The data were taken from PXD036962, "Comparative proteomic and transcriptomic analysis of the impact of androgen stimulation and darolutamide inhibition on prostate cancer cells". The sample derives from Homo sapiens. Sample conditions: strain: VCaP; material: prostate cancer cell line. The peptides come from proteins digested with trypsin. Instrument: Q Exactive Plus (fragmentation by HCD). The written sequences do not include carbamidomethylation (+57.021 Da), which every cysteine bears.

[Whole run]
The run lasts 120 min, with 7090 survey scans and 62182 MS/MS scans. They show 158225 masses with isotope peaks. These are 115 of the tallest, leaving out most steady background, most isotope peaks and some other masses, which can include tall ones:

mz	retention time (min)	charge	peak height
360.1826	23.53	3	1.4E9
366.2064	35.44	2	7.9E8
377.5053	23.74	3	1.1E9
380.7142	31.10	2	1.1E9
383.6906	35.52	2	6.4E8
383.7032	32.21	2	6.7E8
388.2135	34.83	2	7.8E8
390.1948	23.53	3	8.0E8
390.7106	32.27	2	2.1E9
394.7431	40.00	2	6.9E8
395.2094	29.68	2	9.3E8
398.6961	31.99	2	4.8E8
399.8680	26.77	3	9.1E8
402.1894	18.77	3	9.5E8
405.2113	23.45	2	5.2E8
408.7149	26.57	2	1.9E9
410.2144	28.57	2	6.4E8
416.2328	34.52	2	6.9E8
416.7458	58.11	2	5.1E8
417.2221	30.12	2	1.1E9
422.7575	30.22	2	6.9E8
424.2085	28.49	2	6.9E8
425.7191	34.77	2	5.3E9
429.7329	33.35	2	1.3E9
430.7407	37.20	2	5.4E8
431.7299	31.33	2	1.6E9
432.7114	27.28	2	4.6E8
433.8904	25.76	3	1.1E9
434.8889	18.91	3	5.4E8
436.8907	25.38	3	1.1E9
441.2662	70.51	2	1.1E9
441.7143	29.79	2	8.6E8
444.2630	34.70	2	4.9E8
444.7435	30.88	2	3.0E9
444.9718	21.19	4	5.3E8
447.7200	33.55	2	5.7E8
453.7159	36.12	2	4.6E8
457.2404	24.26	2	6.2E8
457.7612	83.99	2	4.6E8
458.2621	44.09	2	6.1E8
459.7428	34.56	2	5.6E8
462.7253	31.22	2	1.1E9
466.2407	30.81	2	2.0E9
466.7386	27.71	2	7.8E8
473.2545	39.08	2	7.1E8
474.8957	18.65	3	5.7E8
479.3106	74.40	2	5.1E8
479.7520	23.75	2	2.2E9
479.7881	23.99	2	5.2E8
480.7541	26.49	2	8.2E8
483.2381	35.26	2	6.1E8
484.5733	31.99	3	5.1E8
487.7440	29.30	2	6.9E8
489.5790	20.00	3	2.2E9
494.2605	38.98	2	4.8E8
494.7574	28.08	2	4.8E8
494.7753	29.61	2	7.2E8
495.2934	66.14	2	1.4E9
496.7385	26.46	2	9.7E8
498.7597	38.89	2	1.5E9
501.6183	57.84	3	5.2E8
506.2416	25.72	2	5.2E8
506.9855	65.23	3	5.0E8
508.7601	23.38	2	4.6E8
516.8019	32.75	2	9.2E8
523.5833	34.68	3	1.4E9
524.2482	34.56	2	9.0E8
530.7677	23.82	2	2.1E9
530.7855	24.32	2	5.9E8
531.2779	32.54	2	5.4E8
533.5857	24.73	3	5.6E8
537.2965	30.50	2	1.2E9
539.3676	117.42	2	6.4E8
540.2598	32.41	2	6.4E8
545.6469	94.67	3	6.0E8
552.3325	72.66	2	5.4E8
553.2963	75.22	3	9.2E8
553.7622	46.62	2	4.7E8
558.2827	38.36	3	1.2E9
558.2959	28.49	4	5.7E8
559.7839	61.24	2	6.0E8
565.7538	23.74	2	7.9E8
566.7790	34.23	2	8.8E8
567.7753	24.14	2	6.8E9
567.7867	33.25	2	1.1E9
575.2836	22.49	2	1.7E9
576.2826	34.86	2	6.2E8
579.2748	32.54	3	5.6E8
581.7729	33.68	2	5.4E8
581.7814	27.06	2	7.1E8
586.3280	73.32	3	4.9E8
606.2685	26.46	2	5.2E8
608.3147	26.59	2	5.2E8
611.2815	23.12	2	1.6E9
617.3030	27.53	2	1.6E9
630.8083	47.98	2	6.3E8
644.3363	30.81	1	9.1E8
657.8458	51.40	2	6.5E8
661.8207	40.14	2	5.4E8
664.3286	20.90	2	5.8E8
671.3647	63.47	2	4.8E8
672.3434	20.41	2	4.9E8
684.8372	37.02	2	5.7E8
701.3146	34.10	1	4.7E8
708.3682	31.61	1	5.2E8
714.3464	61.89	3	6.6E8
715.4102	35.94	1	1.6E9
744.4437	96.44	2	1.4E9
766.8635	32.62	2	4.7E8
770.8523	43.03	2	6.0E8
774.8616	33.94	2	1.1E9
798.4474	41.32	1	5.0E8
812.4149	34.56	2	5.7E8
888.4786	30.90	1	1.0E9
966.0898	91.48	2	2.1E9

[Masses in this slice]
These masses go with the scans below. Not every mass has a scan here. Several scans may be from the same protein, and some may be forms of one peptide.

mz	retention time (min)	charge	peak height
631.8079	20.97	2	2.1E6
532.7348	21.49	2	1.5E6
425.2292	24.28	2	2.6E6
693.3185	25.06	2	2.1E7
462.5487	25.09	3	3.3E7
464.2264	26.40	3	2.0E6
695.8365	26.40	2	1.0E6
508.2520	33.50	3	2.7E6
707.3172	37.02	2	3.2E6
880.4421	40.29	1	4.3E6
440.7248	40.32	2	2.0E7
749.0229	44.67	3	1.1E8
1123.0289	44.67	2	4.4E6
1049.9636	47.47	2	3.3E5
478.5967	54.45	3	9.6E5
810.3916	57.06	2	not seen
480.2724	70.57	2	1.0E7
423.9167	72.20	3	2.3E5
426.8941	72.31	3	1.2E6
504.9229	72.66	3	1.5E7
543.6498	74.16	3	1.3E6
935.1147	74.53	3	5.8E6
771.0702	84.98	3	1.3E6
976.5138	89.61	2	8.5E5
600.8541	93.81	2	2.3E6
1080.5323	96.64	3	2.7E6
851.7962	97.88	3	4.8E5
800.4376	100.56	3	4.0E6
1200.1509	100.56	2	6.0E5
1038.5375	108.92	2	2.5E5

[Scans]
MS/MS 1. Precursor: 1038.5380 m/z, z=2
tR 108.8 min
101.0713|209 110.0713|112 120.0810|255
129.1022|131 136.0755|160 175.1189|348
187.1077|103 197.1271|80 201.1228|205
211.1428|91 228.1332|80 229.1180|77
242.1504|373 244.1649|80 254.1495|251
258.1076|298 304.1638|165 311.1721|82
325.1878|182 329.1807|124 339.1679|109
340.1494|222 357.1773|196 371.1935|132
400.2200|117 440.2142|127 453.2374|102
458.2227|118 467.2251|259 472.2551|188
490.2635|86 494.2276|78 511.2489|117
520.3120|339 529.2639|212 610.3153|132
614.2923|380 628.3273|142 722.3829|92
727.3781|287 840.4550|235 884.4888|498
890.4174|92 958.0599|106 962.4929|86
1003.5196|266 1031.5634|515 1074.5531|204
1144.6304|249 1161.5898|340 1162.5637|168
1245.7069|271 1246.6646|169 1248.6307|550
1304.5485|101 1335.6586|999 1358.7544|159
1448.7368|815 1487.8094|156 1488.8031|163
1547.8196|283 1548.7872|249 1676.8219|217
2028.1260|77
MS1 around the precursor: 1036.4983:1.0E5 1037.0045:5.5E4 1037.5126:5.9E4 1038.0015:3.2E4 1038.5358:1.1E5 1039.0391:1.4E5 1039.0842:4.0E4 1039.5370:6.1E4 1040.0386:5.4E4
Peak identities: {"y1 +R": 175.12, "y2 +E": 304.16, "y3 +Y": 467.23, "y4 +F": 614.29, "y5 +L": 727.38, "y6 +L": 840.46, "y7 +Y": 1003.52, "y8 +A": 1074.55, "y9 +S": 1161.59, "y10 +S": 1248.63, "y11 +S": 1335.66, "y12 +L": 1448.74, "y13 +V": 1547.82, "y14 +E": 1676.82, "b4": 400.22, "b5 +E": 529.26, "b6 +V": 628.33, "b3-H2O": 254.15, "b5-H2O": 511.25, "b6-H2O": 610.32, "a3": 244.16, "internal SL": 201.12, "internal EV": 229.12, "internal LQ": 242.15, "internal QE": 258.11, "internal SLQ-H2O": 311.17, "internal SLQ": 329.18, "internal QEV-H2O": 339.17, "internal QEV": 357.18, "internal LQE": 371.19, "internal SLQE": 458.22, "immonium Q": 101.07, "immonium F": 120.08, "immonium Y": 136.08}
Interpretation: ASLQEVLSSSAYLLFYER
Estimated confidence: almost certain
Source protein: Ubiquitin carboxyl-terminal hydrolase 30 (USP30, Q70CQ3)

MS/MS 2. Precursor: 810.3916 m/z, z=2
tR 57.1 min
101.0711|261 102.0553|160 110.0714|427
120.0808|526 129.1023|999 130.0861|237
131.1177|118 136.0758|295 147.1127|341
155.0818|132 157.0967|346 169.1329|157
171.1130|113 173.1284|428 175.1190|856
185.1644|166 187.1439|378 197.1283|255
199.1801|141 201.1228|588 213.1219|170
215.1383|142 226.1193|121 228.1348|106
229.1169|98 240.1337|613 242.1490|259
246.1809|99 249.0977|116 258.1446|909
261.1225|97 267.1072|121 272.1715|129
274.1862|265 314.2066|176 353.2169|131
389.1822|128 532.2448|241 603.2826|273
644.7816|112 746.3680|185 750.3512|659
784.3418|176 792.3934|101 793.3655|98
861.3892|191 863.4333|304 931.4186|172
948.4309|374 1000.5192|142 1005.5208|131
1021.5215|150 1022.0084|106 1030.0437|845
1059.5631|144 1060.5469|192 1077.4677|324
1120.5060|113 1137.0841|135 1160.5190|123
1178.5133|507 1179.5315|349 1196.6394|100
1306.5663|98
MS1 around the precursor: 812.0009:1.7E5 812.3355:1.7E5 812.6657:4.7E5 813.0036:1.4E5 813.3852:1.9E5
Peak identities: {"y1 +R": 175.12, "y6": 746.37, "y7 +D": 861.39, "y8 +S": 948.43, "y9 +E": 1077.47, "y10 +T": 1178.51, "y11 +Q": 1306.57, "b2 +SL": 201.12, "b3 +L": 314.21, "y10-H2O": 1160.52, "y11-H2O^2": 644.78, "a2": 173.13, "immonium Q": 101.07, "immonium E": 102.06}
Interpretation: SLLQTESDAEELER
Estimated confidence: almost certain
Source protein: Centriolin (CNTRL, Q7Z7A1)

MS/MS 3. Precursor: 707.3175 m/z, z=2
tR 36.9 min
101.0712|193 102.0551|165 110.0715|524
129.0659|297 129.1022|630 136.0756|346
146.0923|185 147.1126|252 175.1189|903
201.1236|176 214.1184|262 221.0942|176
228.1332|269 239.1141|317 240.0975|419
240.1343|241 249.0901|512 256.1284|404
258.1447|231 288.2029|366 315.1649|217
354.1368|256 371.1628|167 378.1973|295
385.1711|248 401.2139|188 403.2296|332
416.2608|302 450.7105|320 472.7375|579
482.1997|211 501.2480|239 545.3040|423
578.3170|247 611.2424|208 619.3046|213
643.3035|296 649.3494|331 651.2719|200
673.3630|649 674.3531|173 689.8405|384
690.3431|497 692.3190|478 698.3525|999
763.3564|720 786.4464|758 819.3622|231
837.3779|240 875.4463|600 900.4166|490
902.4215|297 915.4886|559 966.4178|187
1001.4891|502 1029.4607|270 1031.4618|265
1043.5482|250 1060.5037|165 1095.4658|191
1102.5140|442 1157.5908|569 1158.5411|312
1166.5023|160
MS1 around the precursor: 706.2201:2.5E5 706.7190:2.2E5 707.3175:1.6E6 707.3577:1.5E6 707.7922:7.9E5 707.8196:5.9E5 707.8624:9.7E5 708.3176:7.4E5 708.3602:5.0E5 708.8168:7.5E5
Peak identities: {"y1 +R": 175.12, "y3 +VE": 403.23, "y6 +SSD": 692.32, "y7 +A": 763.36, "y8 +H": 900.42, "y8^2": 450.71, "y9 +E": 1029.46, "b2 +[Formyl]-NI": 256.13, "b3 +E": 385.17, "b5 +EH": 651.27, "a2": 228.13, "immonium E": 102.06, "immonium H": 110.07}
Interpretation: [Formyl]-NIEEHASSDVER
Estimated confidence: more likely than not
Source protein: Ras-related protein Rab-8B (RAB8B, Q92930), if the peptide is right

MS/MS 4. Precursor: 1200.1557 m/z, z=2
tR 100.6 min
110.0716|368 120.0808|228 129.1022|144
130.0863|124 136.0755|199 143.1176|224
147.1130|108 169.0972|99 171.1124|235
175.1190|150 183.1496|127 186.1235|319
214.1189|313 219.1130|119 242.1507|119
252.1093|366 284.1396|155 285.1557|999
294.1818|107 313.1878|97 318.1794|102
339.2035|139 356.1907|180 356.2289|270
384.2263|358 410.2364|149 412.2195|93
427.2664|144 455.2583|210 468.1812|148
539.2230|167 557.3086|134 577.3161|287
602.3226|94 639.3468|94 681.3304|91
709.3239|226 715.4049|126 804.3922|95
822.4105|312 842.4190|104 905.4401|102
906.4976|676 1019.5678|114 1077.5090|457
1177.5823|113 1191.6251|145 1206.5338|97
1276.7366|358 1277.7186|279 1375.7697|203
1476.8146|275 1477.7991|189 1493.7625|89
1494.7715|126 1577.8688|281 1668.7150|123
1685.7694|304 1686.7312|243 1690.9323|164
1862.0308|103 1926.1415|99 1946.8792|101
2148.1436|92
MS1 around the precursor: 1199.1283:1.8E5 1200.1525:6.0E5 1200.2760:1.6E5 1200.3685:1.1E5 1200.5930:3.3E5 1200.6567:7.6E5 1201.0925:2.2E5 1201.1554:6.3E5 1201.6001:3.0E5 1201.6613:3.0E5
Peak identities: {"y1 +R": 175.12, "y5": 639.35, "y8 +PGI": 906.50, "y12": 1276.74, "y13 +V": 1375.77, "y14 +T": 1476.81, "y15 +T": 1577.87, "b2 +HN": 252.11, "b4 +TD": 468.18, "b5 +A": 539.22, "b7 +GL": 709.32, "b8 +L": 822.41, "b19": 1862.03, "b8-H2O": 804.39, "b9-H2O": 905.44, "a7": 681.33, "p-NH3^2": 1191.63, "internal AGL": 242.15, "immonium H": 110.07, "immonium Y": 136.08}
Interpretation: HNTDAGLLTTVGSLLPGITYSLR
Estimated confidence: almost certain
Source protein: Receptor-type tyrosine-protein phosphatase F (PTPRF, P10586)

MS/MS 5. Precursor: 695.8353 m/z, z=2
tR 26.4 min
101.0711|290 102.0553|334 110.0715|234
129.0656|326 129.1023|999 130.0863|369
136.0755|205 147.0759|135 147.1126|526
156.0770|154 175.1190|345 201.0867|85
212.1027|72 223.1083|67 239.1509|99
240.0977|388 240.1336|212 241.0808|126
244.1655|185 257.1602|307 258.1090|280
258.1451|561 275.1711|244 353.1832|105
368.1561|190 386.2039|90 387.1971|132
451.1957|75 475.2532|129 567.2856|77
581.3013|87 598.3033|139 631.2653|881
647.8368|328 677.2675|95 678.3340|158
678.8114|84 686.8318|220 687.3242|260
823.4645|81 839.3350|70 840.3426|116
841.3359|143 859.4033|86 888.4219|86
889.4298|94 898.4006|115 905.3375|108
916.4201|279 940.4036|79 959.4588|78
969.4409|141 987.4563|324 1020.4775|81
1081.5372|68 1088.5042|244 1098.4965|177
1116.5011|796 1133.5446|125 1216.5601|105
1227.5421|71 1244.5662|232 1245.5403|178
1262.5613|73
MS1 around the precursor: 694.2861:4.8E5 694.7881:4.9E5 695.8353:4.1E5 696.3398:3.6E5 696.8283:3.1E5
Peak identities: {"y1 +K": 147.11, "y2 +Q": 275.17, "y4 +AE": 475.25, "y7 +REE": 889.43, "y8 +M": 1020.48, "y9^2 +L": 567.29, "b2 +EQ": 258.11, "b7": 916.42, "b8 +A": 987.46, "b9 +E": 1116.50, "b10 +Q": 1244.57, "y1-H2O": 129.10, "y1-NH3": 130.09, "y2-H2O": 257.16, "y2-NH3": 258.15, "y3-H2O": 386.20, "b2-H2O": 240.10, "b2-NH3": 241.08, "b3-H2O": 353.18, "b7-H2O": 898.40, "b8-H2O": 969.44, "b9-H2O": 1098.50, "b10-NH3": 1227.54, "a1": 102.06, "a7": 888.42, "a8": 959.46, "a9": 1088.50, "a10": 1216.56, "p-H2O^2": 686.83, "p-NH3^2": 687.32, "internal EA": 201.09, "immonium Q": 101.07}
Interpretation: EQLMREEAEQK
Estimated confidence: almost certain
Source protein: Caprin-1 (CAPRIN1, Q14444)

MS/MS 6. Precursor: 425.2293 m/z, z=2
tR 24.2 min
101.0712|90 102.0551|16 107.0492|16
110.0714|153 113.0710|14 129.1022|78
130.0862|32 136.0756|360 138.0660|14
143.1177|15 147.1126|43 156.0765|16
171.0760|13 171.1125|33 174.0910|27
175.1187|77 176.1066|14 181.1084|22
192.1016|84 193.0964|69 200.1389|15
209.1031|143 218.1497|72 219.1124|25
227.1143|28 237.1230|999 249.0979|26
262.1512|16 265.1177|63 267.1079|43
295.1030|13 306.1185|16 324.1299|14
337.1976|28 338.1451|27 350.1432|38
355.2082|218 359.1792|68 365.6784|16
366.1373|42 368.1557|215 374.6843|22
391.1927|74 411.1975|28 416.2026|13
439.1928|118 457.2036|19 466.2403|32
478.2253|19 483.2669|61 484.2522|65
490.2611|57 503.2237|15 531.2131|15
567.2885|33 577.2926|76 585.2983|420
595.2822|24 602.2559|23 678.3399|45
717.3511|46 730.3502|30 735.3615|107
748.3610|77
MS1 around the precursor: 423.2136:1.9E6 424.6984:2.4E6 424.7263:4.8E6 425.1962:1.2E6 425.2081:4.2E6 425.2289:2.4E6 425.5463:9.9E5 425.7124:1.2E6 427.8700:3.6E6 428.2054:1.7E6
Peak identities: {"y1 +R": 175.12, "y3 +SE": 391.19, "y4 +V": 490.26, "y5 +S": 577.29, "y6 +T": 678.34, "y7 +G": 735.36, "b2 +LG": 171.11, "y4-NH3^2": 237.12, "y7-H2O": 717.35, "y7-H2O^2": 359.18, "a2": 143.12, "immonium E": 102.06}
Interpretation: LGTSVSER as its M+1 isotope
Estimated confidence: highly likely
Source protein: Neurabin-2 (PPP1R9B, Q96SB3)

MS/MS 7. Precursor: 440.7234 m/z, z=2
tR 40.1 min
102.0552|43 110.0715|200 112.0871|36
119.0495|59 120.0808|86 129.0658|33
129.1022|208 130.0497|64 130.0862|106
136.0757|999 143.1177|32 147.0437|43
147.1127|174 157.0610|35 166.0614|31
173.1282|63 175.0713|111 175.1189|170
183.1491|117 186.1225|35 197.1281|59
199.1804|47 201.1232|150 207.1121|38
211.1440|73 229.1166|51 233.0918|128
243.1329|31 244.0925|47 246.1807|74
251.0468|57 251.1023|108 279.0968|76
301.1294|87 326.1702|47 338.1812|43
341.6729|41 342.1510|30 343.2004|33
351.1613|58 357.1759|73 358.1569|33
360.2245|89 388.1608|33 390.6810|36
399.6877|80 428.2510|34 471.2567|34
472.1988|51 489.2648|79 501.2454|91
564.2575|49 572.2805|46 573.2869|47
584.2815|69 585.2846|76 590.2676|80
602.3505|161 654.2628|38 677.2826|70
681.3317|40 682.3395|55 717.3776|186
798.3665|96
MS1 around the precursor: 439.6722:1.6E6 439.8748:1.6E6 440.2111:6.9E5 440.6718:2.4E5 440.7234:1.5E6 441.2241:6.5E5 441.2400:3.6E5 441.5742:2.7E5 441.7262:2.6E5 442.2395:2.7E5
Peak identities: {"y1 +K": 147.11, "y2 +V": 246.18, "y3 +N": 360.22, "y4 +E": 489.26, "y5 +L": 602.35, "y6 +D": 717.38, "b2 +YD": 279.10, "y1-H2O": 129.10, "y1-NH3": 130.09, "y3-NH3": 343.20, "y4-H2O": 471.26, "a2": 251.10, "internal LEN": 357.18, "immonium E": 102.06, "immonium Y": 136.08}
Interpretation: YDLENVK
Estimated confidence: almost certain
Source protein: Zinc finger protein castor homolog 1 (CASZ1, Q86V15)

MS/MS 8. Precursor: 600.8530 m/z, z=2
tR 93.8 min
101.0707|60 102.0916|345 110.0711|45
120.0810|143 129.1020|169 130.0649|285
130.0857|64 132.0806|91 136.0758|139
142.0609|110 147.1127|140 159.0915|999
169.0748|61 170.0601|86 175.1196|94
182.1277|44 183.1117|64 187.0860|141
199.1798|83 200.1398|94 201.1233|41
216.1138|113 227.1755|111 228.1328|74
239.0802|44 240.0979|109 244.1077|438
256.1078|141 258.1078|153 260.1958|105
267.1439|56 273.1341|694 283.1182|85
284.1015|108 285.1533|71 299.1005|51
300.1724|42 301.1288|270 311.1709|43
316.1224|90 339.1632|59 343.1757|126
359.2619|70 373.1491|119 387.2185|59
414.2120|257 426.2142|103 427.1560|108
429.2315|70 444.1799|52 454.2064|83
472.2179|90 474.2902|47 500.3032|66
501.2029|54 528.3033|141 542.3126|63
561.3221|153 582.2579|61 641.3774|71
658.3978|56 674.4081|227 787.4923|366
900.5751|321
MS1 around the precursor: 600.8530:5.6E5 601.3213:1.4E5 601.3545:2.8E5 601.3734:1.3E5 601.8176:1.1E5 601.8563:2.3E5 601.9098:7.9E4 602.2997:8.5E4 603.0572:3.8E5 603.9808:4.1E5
Peak identities: {"y1 +K": 147.11, "y2 +L": 260.20, "y3 +V": 359.26, "y4 +D": 474.29, "y5 +S": 561.32, "y6 +L": 674.41, "y7 +L": 787.49, "y8 +L": 900.58, "b2 +NW": 301.13, "b3 +L": 414.21, "y1-H2O": 129.10, "y1-NH3": 130.09, "b2-H2O": 283.12, "b2-NH3": 284.10, "a2": 273.13, "internal LS-H2O": 183.11, "internal LL-CO": 199.18, "internal LS": 201.12, "internal LL": 227.18, "internal WL": 300.17, "internal LLSD": 429.23, "immonium W": 159.09}
Interpretation: NWLLLSDVLK
Estimated confidence: almost certain
Source protein: BCL-6 corepressor (BCOR, Q6W2J9)

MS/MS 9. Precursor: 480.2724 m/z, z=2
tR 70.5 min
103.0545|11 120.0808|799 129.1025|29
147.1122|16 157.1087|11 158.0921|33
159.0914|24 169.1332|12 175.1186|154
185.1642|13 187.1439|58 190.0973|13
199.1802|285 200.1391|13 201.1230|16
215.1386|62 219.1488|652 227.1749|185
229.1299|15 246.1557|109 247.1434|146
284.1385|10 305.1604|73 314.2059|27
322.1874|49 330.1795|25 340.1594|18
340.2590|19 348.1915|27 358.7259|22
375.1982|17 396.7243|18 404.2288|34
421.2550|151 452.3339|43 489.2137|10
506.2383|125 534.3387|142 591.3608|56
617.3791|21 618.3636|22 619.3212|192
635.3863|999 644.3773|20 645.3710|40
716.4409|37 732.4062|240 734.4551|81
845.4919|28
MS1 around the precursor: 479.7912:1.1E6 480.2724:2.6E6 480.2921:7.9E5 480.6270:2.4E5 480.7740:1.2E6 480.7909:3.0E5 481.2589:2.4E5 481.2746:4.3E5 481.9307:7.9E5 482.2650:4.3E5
Peak identities: {"y1 +R": 175.12, "y2 +A": 246.16, "y3 +E": 375.20, "y4 +M": 506.24, "y5 +L": 619.32, "y6 +L": 732.41, "y7 +L": 845.49, "y1-H2O": 157.11, "y1-NH3": 158.09, "y2-NH3": 229.13, "y4-NH3": 489.21, "a2": 200.14}
Interpretation: NLLLMEAR
Estimated confidence: almost certain
Source protein: Sestrin-3 (SESN3, P58005)

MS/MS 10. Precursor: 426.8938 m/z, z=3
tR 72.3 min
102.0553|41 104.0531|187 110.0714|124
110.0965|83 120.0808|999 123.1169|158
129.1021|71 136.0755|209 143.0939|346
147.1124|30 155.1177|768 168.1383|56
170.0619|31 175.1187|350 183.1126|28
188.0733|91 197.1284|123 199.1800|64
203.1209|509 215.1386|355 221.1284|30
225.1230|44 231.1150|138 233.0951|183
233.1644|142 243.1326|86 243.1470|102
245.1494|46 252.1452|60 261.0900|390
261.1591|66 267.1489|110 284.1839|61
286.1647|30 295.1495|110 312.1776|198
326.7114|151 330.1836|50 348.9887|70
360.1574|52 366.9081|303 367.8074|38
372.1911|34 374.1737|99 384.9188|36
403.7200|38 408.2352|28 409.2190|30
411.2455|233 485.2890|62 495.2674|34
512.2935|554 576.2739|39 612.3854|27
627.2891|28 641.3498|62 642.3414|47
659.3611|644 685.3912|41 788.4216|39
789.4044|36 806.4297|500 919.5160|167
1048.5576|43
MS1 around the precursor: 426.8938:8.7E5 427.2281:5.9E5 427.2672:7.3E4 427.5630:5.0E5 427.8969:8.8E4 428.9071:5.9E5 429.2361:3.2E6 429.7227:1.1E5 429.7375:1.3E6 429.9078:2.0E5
Peak identities: {"y1 +R": 175.12, "y2 +H": 312.18, "y3 +V": 411.25, "y4 +T": 512.29, "y5 +F": 659.36, "y5^2": 330.18, "y6 +F": 806.43, "y6^2": 403.72, "y7 +L": 919.52, "y8 +E": 1048.56, "b2 +VM": 231.12, "b3 +E": 360.16, "y2-NH3": 295.15, "y4-NH3": 495.27, "y5-H2O": 641.35, "y5-NH3": 642.34, "y6-H2O": 788.42, "y6-NH3": 789.40, "a2": 203.12, "internal EL-CO": 215.14, "internal EL-H2O": 225.12, "internal ME-CO": 233.10, "internal LF-CO": 233.16, "internal EL": 243.13, "internal ME": 261.09, "internal LF": 261.16, "internal MEL": 374.17, "immonium E": 102.06, "immonium M": 104.05, "immonium H": 110.07, "immonium F": 120.08}
Interpretation: VMELFFTVHR
Estimated confidence: almost certain
Source protein: Exportin-4 (XPO4, Q9C0E2)

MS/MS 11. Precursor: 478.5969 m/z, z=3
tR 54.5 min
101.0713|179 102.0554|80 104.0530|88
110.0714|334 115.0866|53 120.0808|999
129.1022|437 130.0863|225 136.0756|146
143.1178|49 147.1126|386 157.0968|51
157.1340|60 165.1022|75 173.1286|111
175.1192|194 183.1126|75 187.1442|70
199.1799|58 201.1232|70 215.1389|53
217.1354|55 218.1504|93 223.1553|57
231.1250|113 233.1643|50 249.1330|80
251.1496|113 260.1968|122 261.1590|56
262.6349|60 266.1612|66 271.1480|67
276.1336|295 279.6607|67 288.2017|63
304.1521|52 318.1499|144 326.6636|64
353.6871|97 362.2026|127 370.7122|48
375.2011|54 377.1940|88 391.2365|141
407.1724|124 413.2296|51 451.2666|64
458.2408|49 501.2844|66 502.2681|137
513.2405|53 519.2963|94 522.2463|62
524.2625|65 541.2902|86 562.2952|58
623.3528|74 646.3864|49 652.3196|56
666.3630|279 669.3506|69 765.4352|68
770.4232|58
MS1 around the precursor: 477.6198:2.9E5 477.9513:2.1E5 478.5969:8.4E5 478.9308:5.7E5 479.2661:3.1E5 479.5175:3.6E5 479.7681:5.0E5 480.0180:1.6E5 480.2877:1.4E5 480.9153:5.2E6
Peak identities: {"y1 +K": 147.11, "y2 +L": 260.20, "y3 +M": 391.24, "y4 +Q": 519.30, "y5 +F": 666.36, "y6 +V": 765.44, "b2 +KH": 266.16, "b3 +F": 413.23, "b4 +Q": 541.29, "b4^2": 271.15, "b5 +Q": 669.35, "b7^2 +VF": 458.24, "y1-H2O": 129.10, "y1-NH3": 130.09, "y4-H2O": 501.28, "y4-NH3": 502.27, "b2-NH3": 249.13, "b4-NH3": 524.26, "b4-NH3^2": 262.63, "b5-NH3": 652.32, "b5-NH3^2": 326.66, "internal FQ": 276.13, "internal QVF": 375.20, "internal FQM": 407.17, "immonium Q": 101.07, "immonium M": 104.05, "immonium H": 110.07, "immonium F": 120.08}
Interpretation: KHFQQVFQMLK
Estimated confidence: almost certain
Source protein: Probable arginine--tRNA ligase, mitochondrial (RARS2, Q5T160)

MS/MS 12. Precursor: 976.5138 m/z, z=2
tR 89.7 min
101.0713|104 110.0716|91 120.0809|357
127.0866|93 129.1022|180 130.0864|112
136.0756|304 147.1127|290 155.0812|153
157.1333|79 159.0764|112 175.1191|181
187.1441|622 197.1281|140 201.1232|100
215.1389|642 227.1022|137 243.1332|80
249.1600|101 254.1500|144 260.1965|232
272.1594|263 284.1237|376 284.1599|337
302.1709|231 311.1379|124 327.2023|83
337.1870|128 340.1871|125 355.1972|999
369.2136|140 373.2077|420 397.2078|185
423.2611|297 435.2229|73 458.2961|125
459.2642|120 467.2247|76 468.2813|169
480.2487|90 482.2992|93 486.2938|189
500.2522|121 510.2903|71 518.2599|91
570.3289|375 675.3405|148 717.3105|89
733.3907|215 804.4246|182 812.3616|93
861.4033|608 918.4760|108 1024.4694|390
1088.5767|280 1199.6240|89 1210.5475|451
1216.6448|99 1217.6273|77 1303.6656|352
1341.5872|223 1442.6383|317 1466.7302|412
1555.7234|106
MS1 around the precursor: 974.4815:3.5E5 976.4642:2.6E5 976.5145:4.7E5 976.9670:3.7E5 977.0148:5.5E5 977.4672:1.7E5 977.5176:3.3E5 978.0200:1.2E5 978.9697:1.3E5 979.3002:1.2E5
Peak identities: {"y1 +K": 147.11, "y2 +L": 260.20, "y3 +Y": 423.26, "y4 +F": 570.33, "y5 +Y": 733.39, "y6 +A": 804.42, "y7 +N": 918.48, "y9 +LG": 1088.58, "y10 +Q": 1216.64, "y11 +S": 1303.67, "y12 +Y": 1466.73, "b2 +TL": 215.14, "b3 +S": 302.17, "b4 +A": 373.21, "b5 +I": 486.29, "y1-H2O": 129.10, "y1-NH3": 130.09, "b2-H2O": 197.13, "b3-H2O": 284.16, "b4-H2O": 355.20, "b5-H2O": 468.28, "a2": 187.14, "a5": 458.30, "internal SA": 159.08, "internal LS": 201.12, "internal LSA-H2O": 254.15, "internal LSA": 272.16, "internal YF": 311.14, "internal SAIY": 435.22, "immonium Q": 101.07, "immonium F": 120.08, "immonium Y": 136.08}
Interpretation: TLSAIYSQLGNAYFYLK
Estimated confidence: almost certain
Source protein: G-protein-signaling modulator 1 (GPSM1, Q86YR5)
Probable co-eluting peptide: GPELLTM[Oxidation]WFGESEANVR (2+), giving b2 155.08, y1 175.12, b3 284.12, b4 397.21, y4 459.26, b5 510.29, y6 675.34, y8 861.40, y11 1341.59, y12 1442.64, y13 1555.72

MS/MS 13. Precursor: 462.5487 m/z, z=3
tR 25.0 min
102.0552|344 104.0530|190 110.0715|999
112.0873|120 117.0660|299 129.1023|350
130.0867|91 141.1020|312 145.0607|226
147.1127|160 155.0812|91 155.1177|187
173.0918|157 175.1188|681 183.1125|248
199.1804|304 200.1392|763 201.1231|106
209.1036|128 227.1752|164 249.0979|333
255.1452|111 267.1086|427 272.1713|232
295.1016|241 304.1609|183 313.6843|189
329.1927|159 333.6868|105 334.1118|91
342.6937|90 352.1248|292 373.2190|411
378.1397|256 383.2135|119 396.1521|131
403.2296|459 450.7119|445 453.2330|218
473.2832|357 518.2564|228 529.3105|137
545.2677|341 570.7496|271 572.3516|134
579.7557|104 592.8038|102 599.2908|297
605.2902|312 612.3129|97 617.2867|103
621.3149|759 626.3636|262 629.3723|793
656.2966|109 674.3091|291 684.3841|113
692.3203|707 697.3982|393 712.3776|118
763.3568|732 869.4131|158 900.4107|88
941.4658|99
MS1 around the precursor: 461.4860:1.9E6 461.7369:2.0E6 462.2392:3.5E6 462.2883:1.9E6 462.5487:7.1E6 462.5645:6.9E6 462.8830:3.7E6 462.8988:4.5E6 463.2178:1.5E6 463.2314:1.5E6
Peak identities: {"y1 +R": 175.12, "y2 +E": 304.16, "y3 +V": 403.23, "y4 +D": 518.26, "y5 +S": 605.29, "y6 +S": 692.32, "y7 +A": 763.36, "y8 +H": 900.41, "y8^2": 450.71, "y10^2 +EE": 579.76, "y6-H2O": 674.31, "y10-H2O^2": 570.75, "a2": 200.14, "internal EEH-H2O": 378.14, "internal EEH": 396.15, "immonium E": 102.06, "immonium H": 110.07, "immonium R-NH3": 112.09}
Interpretation: NIEEHASSDVER
Estimated confidence: almost certain
Source protein: Ras-related protein Rab-8B (RAB8B, Q92930)
Probable co-eluting peptide: GSGSRPGIEGDTPR (3+), giving b2 145.06, y2 272.17, y3 373.22, y5 545.27, b7 599.29, b8 712.38, y9 941.47

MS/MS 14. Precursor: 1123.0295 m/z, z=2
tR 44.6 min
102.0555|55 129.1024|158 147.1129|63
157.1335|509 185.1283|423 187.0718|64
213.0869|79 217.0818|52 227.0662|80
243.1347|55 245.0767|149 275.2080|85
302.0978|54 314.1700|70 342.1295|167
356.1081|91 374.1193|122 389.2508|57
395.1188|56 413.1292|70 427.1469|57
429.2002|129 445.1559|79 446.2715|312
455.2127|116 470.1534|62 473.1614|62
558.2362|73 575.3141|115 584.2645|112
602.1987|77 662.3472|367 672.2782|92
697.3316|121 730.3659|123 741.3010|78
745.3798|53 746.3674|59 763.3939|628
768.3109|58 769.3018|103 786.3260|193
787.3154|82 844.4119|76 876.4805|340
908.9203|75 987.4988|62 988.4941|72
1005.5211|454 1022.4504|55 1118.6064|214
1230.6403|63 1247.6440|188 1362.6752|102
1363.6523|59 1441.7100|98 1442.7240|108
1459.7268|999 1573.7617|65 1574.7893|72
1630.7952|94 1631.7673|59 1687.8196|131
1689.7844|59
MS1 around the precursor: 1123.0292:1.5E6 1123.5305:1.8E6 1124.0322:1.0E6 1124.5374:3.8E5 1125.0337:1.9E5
Peak identities: {"y1 +K": 147.11, "y2 +K": 275.21, "y3 +N": 389.25, "y4 +G": 446.27, "y5 +E": 575.31, "y6 +S": 662.35, "y7 +T": 763.39, "y8 +I": 876.48, "y9 +E": 1005.52, "y10 +I": 1118.61, "y11 +E": 1247.64, "y12 +D": 1362.68, "y13 +P": 1459.73, "y13^2": 730.37, "y14 +N": 1573.76, "y15 +G": 1630.80, "y16 +G": 1687.82, "y16^2": 844.41, "b2 +AI": 185.13, "b3 +E": 314.17, "b4 +D": 429.20, "b5 +E": 558.24, "b7 +GG": 672.28, "b8 +N": 786.33, "y1-H2O": 129.10, "y7-H2O": 745.38, "y7-NH3": 746.37, "y9-NH3": 988.49, "y13-H2O": 1441.71, "y19-NH3^2": 1022.45, "b8-H2O": 768.31, "b8-NH3": 769.30, "a2": 157.13, "internal EG": 187.07, "internal PD": 213.09, "internal SE": 217.08, "internal ED-H2O": 227.07, "internal IE": 243.13, "internal ED": 245.08, "internal DEG": 302.10, "internal PDE": 342.13, "internal EDE-H2O": 356.11, "internal EDE": 374.12, "internal PDEI": 455.21, "immonium E": 102.06, "y13-H2O+i": 1442.72}
Interpretation: AIEDEGGNPDEIEITSEGNKK
Estimated confidence: almost certain
Source protein: Scaffold attachment factor B1 (SAFB, Q15424)

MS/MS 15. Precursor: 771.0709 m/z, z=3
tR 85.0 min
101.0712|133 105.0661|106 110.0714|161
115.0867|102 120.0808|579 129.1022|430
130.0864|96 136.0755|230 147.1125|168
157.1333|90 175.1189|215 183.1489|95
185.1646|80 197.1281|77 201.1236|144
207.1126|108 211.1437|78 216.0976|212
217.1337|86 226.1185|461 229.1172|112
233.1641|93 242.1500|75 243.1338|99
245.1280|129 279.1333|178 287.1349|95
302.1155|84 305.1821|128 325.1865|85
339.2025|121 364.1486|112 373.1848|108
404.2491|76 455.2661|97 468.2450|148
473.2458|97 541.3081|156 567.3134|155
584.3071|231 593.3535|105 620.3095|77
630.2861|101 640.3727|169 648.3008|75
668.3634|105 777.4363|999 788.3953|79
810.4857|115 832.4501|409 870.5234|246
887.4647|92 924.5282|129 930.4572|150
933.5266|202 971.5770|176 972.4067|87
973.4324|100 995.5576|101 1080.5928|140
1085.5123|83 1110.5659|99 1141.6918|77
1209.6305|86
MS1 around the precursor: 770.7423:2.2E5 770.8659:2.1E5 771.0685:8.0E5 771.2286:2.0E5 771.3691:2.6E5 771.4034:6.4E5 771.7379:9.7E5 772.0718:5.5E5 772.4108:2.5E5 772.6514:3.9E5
Peak identities: {"y1 +R": 175.12, "y5": 593.35, "y7 +PS": 777.44, "y9 +GV": 933.53, "y10 +F": 1080.59, "y11 +E": 1209.63, "y15^2": 832.45, "b2 +SQ": 216.10, "b3 +A": 287.13, "b6 +M[Oxidation]TL": 648.30, "b6-CH4SO": 584.31, "b6-H2O": 630.29, "a6": 620.31, "internal LPPF": 455.27, "immonium Q": 101.07, "immonium H": 110.07, "immonium F": 120.08}
Interpretation: SQAM[Oxidation]TLPPFLEFGVPSPAHLR
Estimated confidence: highly likely
Source protein: Ubiquitin carboxyl-terminal hydrolase 40 (USP40, Q9NVE5)

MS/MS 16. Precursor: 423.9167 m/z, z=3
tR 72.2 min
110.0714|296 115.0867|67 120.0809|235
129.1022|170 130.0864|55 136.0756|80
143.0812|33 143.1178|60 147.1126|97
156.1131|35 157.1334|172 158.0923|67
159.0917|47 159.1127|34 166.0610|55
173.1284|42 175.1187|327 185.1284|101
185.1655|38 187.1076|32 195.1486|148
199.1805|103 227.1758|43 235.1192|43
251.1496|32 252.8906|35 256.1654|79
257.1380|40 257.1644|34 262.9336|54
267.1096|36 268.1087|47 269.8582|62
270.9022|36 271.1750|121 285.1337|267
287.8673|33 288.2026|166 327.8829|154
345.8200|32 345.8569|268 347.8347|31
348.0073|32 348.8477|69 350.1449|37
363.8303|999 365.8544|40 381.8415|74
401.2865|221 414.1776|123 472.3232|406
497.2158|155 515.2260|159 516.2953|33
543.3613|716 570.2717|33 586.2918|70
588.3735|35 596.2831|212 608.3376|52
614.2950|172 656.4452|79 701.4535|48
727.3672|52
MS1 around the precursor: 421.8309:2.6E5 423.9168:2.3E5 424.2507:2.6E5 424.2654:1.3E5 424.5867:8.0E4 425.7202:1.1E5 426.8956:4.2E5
Peak identities: {"y1 +R": 175.12, "y2 +L": 288.20, "y3 +L": 401.29, "y4 +A": 472.32, "y5 +A": 543.36, "y6 +I": 656.45, "b2 +FH": 285.13, "b3 +E": 414.18, "b4 +T": 515.23, "b5 +V": 614.30, "y1-NH3": 158.09, "y2-NH3": 271.18, "b4-H2O": 497.22, "b5-H2O": 596.28, "a2": 257.14, "internal AA-CO": 115.09, "internal AA": 143.08, "internal IA-CO": 157.13, "internal IA": 185.13, "internal LL-CO": 199.18, "internal LL": 227.18, "internal IAA": 256.17, "internal HE": 267.11, "immonium H": 110.07, "immonium F": 120.08}
Interpretation: FHETVIAALLR
Estimated confidence: almost certain
Source protein: Ran-binding protein 6 (RANBP6, O60518)

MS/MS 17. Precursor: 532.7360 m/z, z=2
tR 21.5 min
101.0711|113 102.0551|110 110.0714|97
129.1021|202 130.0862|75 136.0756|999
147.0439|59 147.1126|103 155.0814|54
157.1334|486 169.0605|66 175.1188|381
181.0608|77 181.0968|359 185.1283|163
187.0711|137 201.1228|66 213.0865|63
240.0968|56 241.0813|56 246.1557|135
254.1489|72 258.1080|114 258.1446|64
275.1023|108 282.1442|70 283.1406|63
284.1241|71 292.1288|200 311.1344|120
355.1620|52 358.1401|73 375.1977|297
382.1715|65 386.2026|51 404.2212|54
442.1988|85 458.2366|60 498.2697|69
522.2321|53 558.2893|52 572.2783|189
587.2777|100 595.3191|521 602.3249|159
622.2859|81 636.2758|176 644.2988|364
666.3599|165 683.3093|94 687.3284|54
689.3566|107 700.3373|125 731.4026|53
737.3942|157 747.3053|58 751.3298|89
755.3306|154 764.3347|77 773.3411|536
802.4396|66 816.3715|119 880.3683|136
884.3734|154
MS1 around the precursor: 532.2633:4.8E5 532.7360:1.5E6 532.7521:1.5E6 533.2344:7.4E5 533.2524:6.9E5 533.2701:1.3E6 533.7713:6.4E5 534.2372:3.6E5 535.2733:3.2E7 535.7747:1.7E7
Peak identities: {"y1 +R": 175.12, "y3 +AE": 375.20, "y5 +PD": 587.28, "y6 +G": 644.30, "y7 +E": 773.34, "b2 +YQ": 292.13, "y7-H2O": 755.33, "y8-NH3": 884.37, "y8-H2O^2": 442.20, "b2-NH3": 275.10, "internal EGP": 284.12, "immonium Q": 101.07, "immonium E": 102.06, "immonium Y": 136.08}
Interpretation: YQEGPDAER
Estimated confidence: almost certain
Source protein: G-protein-signaling modulator 1 (GPSM1, Q86YR5)

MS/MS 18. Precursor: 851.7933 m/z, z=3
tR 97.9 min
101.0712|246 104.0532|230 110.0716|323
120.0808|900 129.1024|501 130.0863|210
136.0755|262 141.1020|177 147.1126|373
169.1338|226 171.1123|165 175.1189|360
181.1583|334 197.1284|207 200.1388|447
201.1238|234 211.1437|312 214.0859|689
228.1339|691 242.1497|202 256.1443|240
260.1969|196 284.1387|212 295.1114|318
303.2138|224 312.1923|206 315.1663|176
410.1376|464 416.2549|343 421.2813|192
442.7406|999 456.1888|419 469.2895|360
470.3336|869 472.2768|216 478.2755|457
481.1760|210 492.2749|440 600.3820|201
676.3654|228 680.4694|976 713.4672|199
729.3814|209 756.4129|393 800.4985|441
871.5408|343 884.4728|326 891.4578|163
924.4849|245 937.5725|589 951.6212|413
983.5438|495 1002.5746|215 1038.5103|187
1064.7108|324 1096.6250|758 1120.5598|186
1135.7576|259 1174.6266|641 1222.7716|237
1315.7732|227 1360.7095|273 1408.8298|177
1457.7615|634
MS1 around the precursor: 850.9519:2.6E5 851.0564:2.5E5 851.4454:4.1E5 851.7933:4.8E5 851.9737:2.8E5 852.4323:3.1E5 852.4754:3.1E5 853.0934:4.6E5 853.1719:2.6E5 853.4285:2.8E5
Peak identities: {"y1 +R": 175.12, "y5": 600.38, "y6 +L": 713.47, "y7 +S": 800.50, "y8 +A": 871.54, "y9 +M": 1002.57, "y11 +GD": 1174.63, "y12 +W": 1360.71, "y13 +P": 1457.76, "y13^2": 729.38, "b3 +[Formyl]-IGL": 312.19, "b7": 756.41, "b8 +Q": 884.47, "b8^2": 442.74, "b9 +V": 983.54, "b9^2": 492.27, "b10 +I": 1096.63, "a2": 171.11, "internal PWGD": 456.19, "internal HQVI": 478.28, "immonium Q": 101.07, "immonium M": 104.05, "immonium H": 110.07}
Interpretation: [Formyl]-IGLIHGHQVIPWGDMASLALLQR
Estimated confidence: more likely than not
Source protein: Vacuolar protein sorting-associated protein 29 (VPS29, Q9UBQ0), if the peptide is right

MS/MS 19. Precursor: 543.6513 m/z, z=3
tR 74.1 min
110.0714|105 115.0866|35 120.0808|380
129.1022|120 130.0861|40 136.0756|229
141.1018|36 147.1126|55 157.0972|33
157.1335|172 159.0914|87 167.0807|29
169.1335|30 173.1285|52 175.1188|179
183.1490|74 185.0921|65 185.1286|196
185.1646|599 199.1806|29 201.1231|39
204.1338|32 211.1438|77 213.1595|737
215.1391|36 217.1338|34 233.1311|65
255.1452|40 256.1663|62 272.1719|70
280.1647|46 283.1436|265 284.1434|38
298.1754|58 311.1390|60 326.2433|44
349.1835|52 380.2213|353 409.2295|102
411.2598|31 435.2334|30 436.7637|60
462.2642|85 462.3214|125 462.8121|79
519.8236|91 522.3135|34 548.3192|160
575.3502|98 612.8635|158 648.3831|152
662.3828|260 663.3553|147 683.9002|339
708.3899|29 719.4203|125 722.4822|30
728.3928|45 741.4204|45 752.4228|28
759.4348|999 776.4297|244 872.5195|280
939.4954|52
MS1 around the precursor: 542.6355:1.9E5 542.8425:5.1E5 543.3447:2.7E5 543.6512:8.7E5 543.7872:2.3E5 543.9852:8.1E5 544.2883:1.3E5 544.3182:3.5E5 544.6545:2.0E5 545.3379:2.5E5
Peak identities: {"y1 +R": 175.12, "y3 +PH": 409.23, "y4 +I": 522.31, "y7-H2O^2": 435.23, "a2": 233.13, "immonium H": 110.07}
Interpretation: M[Oxidation]LVLVLGDLHIPHR
Estimated confidence: about even
Source protein: Vacuolar protein sorting-associated protein 29 (VPS29, Q9UBQ0), if the peptide is right
Probable co-eluting peptide: LVLPSLISSR (2+), giving b2 213.16, b3 326.24, y3 349.18, y4 462.26, y5 575.35, y6 662.38, y7 759.43, y8 872.52

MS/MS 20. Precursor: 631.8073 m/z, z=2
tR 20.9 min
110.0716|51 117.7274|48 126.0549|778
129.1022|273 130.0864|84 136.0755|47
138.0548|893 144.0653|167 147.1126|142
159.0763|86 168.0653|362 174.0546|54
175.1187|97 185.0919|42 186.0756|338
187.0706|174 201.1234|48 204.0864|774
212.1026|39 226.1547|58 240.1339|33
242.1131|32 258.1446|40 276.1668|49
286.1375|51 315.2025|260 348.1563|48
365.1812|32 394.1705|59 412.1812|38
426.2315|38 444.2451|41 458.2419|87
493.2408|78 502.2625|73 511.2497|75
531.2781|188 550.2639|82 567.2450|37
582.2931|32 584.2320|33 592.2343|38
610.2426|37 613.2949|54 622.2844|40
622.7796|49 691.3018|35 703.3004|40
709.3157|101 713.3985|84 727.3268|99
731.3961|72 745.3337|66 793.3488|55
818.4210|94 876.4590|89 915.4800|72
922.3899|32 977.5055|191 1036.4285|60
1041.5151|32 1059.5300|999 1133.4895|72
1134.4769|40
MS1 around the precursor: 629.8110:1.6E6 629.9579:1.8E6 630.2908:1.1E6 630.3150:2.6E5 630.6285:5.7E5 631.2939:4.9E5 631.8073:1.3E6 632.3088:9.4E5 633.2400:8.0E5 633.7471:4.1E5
Peak identities: {"y1 +K": 147.11, "y3 +PA": 315.20, "y4 +E": 444.25, "y5 +S": 531.28, "y7 +TV": 731.40, "y8 +S": 818.42, "y9 +P": 915.48, "y9^2": 458.24, "b3 +SGP": 242.11, "b8": 745.33, "y1-H2O": 129.10, "y1-NH3": 130.09, "y2-NH3": 201.12, "y4-H2O": 426.23, "b5-H2O": 412.18, "b6-H2O": 511.25, "b8-H2O": 727.33, "oxonium HexNAc fragment": 138.05, "oxonium HexNAc fragment": 144.07, "oxonium HexNAc-2H2O": 168.07, "oxonium HexNAc-H2O": 186.08, "oxonium HexNAc": 204.09, "Y0": 1059.53, "internal PS": 185.09, "internal PST": 286.14}
Interpretation: SGPSTVSEPAK with O-linked sugar of composition HexNAc1 (+203.079 Da); the site is not settled
Estimated confidence: highly likely
Source protein: Nuclear factor related to kappa-B-binding protein (NFRKB, Q6P4R8)

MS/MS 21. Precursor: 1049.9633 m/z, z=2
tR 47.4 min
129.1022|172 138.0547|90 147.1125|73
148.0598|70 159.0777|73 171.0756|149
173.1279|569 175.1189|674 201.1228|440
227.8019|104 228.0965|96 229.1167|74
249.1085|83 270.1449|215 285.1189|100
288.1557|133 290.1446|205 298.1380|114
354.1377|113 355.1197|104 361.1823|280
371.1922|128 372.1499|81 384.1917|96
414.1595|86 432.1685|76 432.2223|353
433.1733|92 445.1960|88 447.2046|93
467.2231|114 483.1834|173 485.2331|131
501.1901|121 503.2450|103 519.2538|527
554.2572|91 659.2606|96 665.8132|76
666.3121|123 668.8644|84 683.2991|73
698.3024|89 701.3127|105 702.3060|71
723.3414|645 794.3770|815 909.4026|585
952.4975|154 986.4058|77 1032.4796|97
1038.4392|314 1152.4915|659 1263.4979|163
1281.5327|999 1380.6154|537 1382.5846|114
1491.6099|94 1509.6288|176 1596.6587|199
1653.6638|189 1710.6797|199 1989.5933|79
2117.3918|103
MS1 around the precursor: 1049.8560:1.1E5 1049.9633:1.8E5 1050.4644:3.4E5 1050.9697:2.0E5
Peak identities: {"y1 +R": 175.12, "y2 +D": 290.14, "y3 +A": 361.18, "y4 +A": 432.22, "y5 +S": 519.25, "y6 +F": 666.31, "y7 +G": 723.34, "y8 +A": 794.38, "y9 +D": 909.40, "y10 +E": 1038.44, "y11 +N": 1152.49, "y12 +E": 1281.53, "y13 +V": 1380.62, "y14 +E": 1509.63, "y15 +S": 1596.66, "b2 +SL": 201.12, "b3 +S": 288.16, "b6 +TGG": 503.25, "b3-H2O": 270.14, "b4-H2O": 371.19, "b6-H2O": 485.23, "b8-H2O": 701.31, "a2": 173.13, "internal TG": 159.08, "internal EV": 229.12}
Interpretation: SLSTGGSEVENEDAGFSAADR
Estimated confidence: almost certain
Source protein: TBC1 domain family member 14 (TBC1D14, Q9P2M4)

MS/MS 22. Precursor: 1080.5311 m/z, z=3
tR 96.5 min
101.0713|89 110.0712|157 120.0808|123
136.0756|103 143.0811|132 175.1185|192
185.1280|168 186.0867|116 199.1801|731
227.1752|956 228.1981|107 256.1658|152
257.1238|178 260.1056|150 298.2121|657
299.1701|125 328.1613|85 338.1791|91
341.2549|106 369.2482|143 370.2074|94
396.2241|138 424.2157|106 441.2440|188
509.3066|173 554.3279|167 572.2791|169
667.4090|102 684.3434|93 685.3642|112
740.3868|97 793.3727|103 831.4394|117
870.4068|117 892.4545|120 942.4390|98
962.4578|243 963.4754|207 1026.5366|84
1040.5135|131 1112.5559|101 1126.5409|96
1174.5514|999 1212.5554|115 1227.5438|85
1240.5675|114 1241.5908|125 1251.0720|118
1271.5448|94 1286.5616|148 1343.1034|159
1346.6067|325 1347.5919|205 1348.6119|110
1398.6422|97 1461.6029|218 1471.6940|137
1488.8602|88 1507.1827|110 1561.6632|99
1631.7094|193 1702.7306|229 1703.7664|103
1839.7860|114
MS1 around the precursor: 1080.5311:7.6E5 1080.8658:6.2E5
Peak identities: {"y1 +R": 175.12, "y2 +Y": 338.18, "y4 +AY": 572.28, "y5 +I": 685.36, "y7 +NY": 962.46, "y9 +PD": 1174.55, "y11 +GD": 1346.61, "y12 +D": 1461.60, "y14 +AV": 1631.71, "y22^2": 1251.07, "b2 +LL": 227.18, "b3 +A": 298.21, "b4 +A": 369.25, "b6 +GQ": 554.33, "b7 +L": 667.41, "y10-H2O": 1271.54, "y25-NH3^2": 1398.64, "b17-NH3^2": 831.44, "a2": 199.18, "a4": 341.25, "internal AA": 143.08, "internal LA": 185.13, "internal GQ": 186.09, "internal LAA": 256.17, "internal AGQ": 257.12, "internal GQL": 299.17, "internal AAGQ": 328.16, "internal AGQL": 370.21, "immonium Q": 101.07, "immonium H": 110.07, "immonium F": 120.08, "immonium Y": 136.08}
Interpretation: LLAAGQLADALSQFHAAVDGDPDNYIAYYR as its M+1 isotope
Estimated confidence: highly likely
Source protein: DnaJ homolog subfamily C member 3 (DNAJC3, Q13217)

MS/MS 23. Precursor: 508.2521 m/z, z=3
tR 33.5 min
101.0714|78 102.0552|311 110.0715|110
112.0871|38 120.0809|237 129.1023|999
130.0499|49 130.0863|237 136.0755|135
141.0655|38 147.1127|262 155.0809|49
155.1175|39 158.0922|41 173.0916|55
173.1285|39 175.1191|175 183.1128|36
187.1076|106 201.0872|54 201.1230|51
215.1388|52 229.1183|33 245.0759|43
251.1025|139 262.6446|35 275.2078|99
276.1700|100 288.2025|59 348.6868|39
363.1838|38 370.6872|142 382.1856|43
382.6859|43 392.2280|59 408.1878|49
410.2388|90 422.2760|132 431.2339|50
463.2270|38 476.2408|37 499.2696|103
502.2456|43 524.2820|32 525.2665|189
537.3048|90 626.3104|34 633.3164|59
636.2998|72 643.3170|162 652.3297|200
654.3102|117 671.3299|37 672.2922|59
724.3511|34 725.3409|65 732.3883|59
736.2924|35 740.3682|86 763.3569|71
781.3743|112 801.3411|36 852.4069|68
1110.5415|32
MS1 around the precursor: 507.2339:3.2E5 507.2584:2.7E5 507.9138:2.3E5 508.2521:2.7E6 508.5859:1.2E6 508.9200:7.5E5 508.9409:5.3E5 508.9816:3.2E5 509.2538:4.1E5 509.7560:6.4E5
Peak identities: {"y1 +K": 147.11, "y2 +K": 275.21, "y3 +F": 422.28, "y4 +D": 537.30, "y5 +D": 652.33, "y6 +E": 781.37, "y7 +A": 852.41, "b6": 671.33, "y1-H2O": 129.10, "y1-NH3": 130.09, "y6-H2O": 763.36, "y6-H2O^2": 382.19, "b4-NH3": 410.24, "b5-H2O": 524.28, "b5-NH3": 525.27, "b5-H2O^2": 262.64, "b6-NH3": 654.31, "b7-NH3": 725.34, "a1": 101.07, "a2": 158.09, "p-H2O^3": 502.25, "immonium E": 102.06, "immonium F": 120.08}
Interpretation: QGKLDEAEDDFKK
Estimated confidence: almost certain
Source protein: DnaJ homolog subfamily C member 3 (DNAJC3, Q13217)

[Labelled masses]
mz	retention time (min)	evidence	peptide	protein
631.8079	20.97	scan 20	SGPSTVSEPAK with O-linked sugar of composition HexNAc1 (+203.079 Da); the site is not settled	NFRKB
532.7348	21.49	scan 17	YQEGPDAER	GPSM1
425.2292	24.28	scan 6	LGTSVSER as its M+1 isotope	PPP1R9B
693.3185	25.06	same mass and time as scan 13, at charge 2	NIEEHASSDVER	RAB8B
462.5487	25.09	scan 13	NIEEHASSDVER	RAB8B
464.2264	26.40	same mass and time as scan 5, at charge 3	EQLMREEAEQK	CAPRIN1
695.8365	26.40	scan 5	EQLMREEAEQK	CAPRIN1
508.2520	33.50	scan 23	QGKLDEAEDDFKK	DNAJC3
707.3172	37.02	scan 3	[Formyl]-NIEEHASSDVER (uncertain)	RAB8B, if the peptide is right
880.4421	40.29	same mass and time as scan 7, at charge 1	YDLENVK	CASZ1
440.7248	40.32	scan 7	YDLENVK	CASZ1
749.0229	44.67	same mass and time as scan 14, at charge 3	AIEDEGGNPDEIEITSEGNKK	SAFB
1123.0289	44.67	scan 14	AIEDEGGNPDEIEITSEGNKK	SAFB
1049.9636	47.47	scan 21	SLSTGGSEVENEDAGFSAADR	TBC1D14
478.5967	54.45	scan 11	KHFQQVFQMLK	RARS2
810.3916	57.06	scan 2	SLLQTESDAEELER	CNTRL
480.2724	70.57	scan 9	NLLLMEAR	SESN3
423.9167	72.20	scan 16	FHETVIAALLR	RANBP6
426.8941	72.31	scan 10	VMELFFTVHR	XPO4
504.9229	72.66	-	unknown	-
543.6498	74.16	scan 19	M[Oxidation]LVLVLGDLHIPHR (only a guess)	VPS29, if the peptide is right
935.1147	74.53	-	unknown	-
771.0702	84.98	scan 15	SQAM[Oxidation]TLPPFLEFGVPSPAHLR	USP40
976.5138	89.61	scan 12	TLSAIYSQLGNAYFYLK	GPSM1
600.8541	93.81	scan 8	NWLLLSDVLK	BCOR
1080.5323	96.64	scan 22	LLAAGQLADALSQFHAAVDGDPDNYIAYYR as its M+1 isotope	DNAJC3
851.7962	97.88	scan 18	[Formyl]-IGLIHGHQVIPWGDMASLALLQR (uncertain)	VPS29, if the peptide is right
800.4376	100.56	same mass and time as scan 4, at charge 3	HNTDAGLLTTVGSLLPGITYSLR	PTPRF
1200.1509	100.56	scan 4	HNTDAGLLTTVGSLLPGITYSLR	PTPRF
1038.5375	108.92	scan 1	ASLQEVLSSSAYLLFYER	USP30

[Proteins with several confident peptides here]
- Scans 12 and 17: 2 peptides of G-protein-signaling modulator 1 (GPSM1, Q86YR5). These scans cover residues 64-80 and 455-463 of its 675 residues.
- Scans 22 and 23: 2 peptides of DnaJ homolog subfamily C member 3 (DNAJC3, Q13217). These scans cover residues 47-76 and 118-130 of its 504 residues.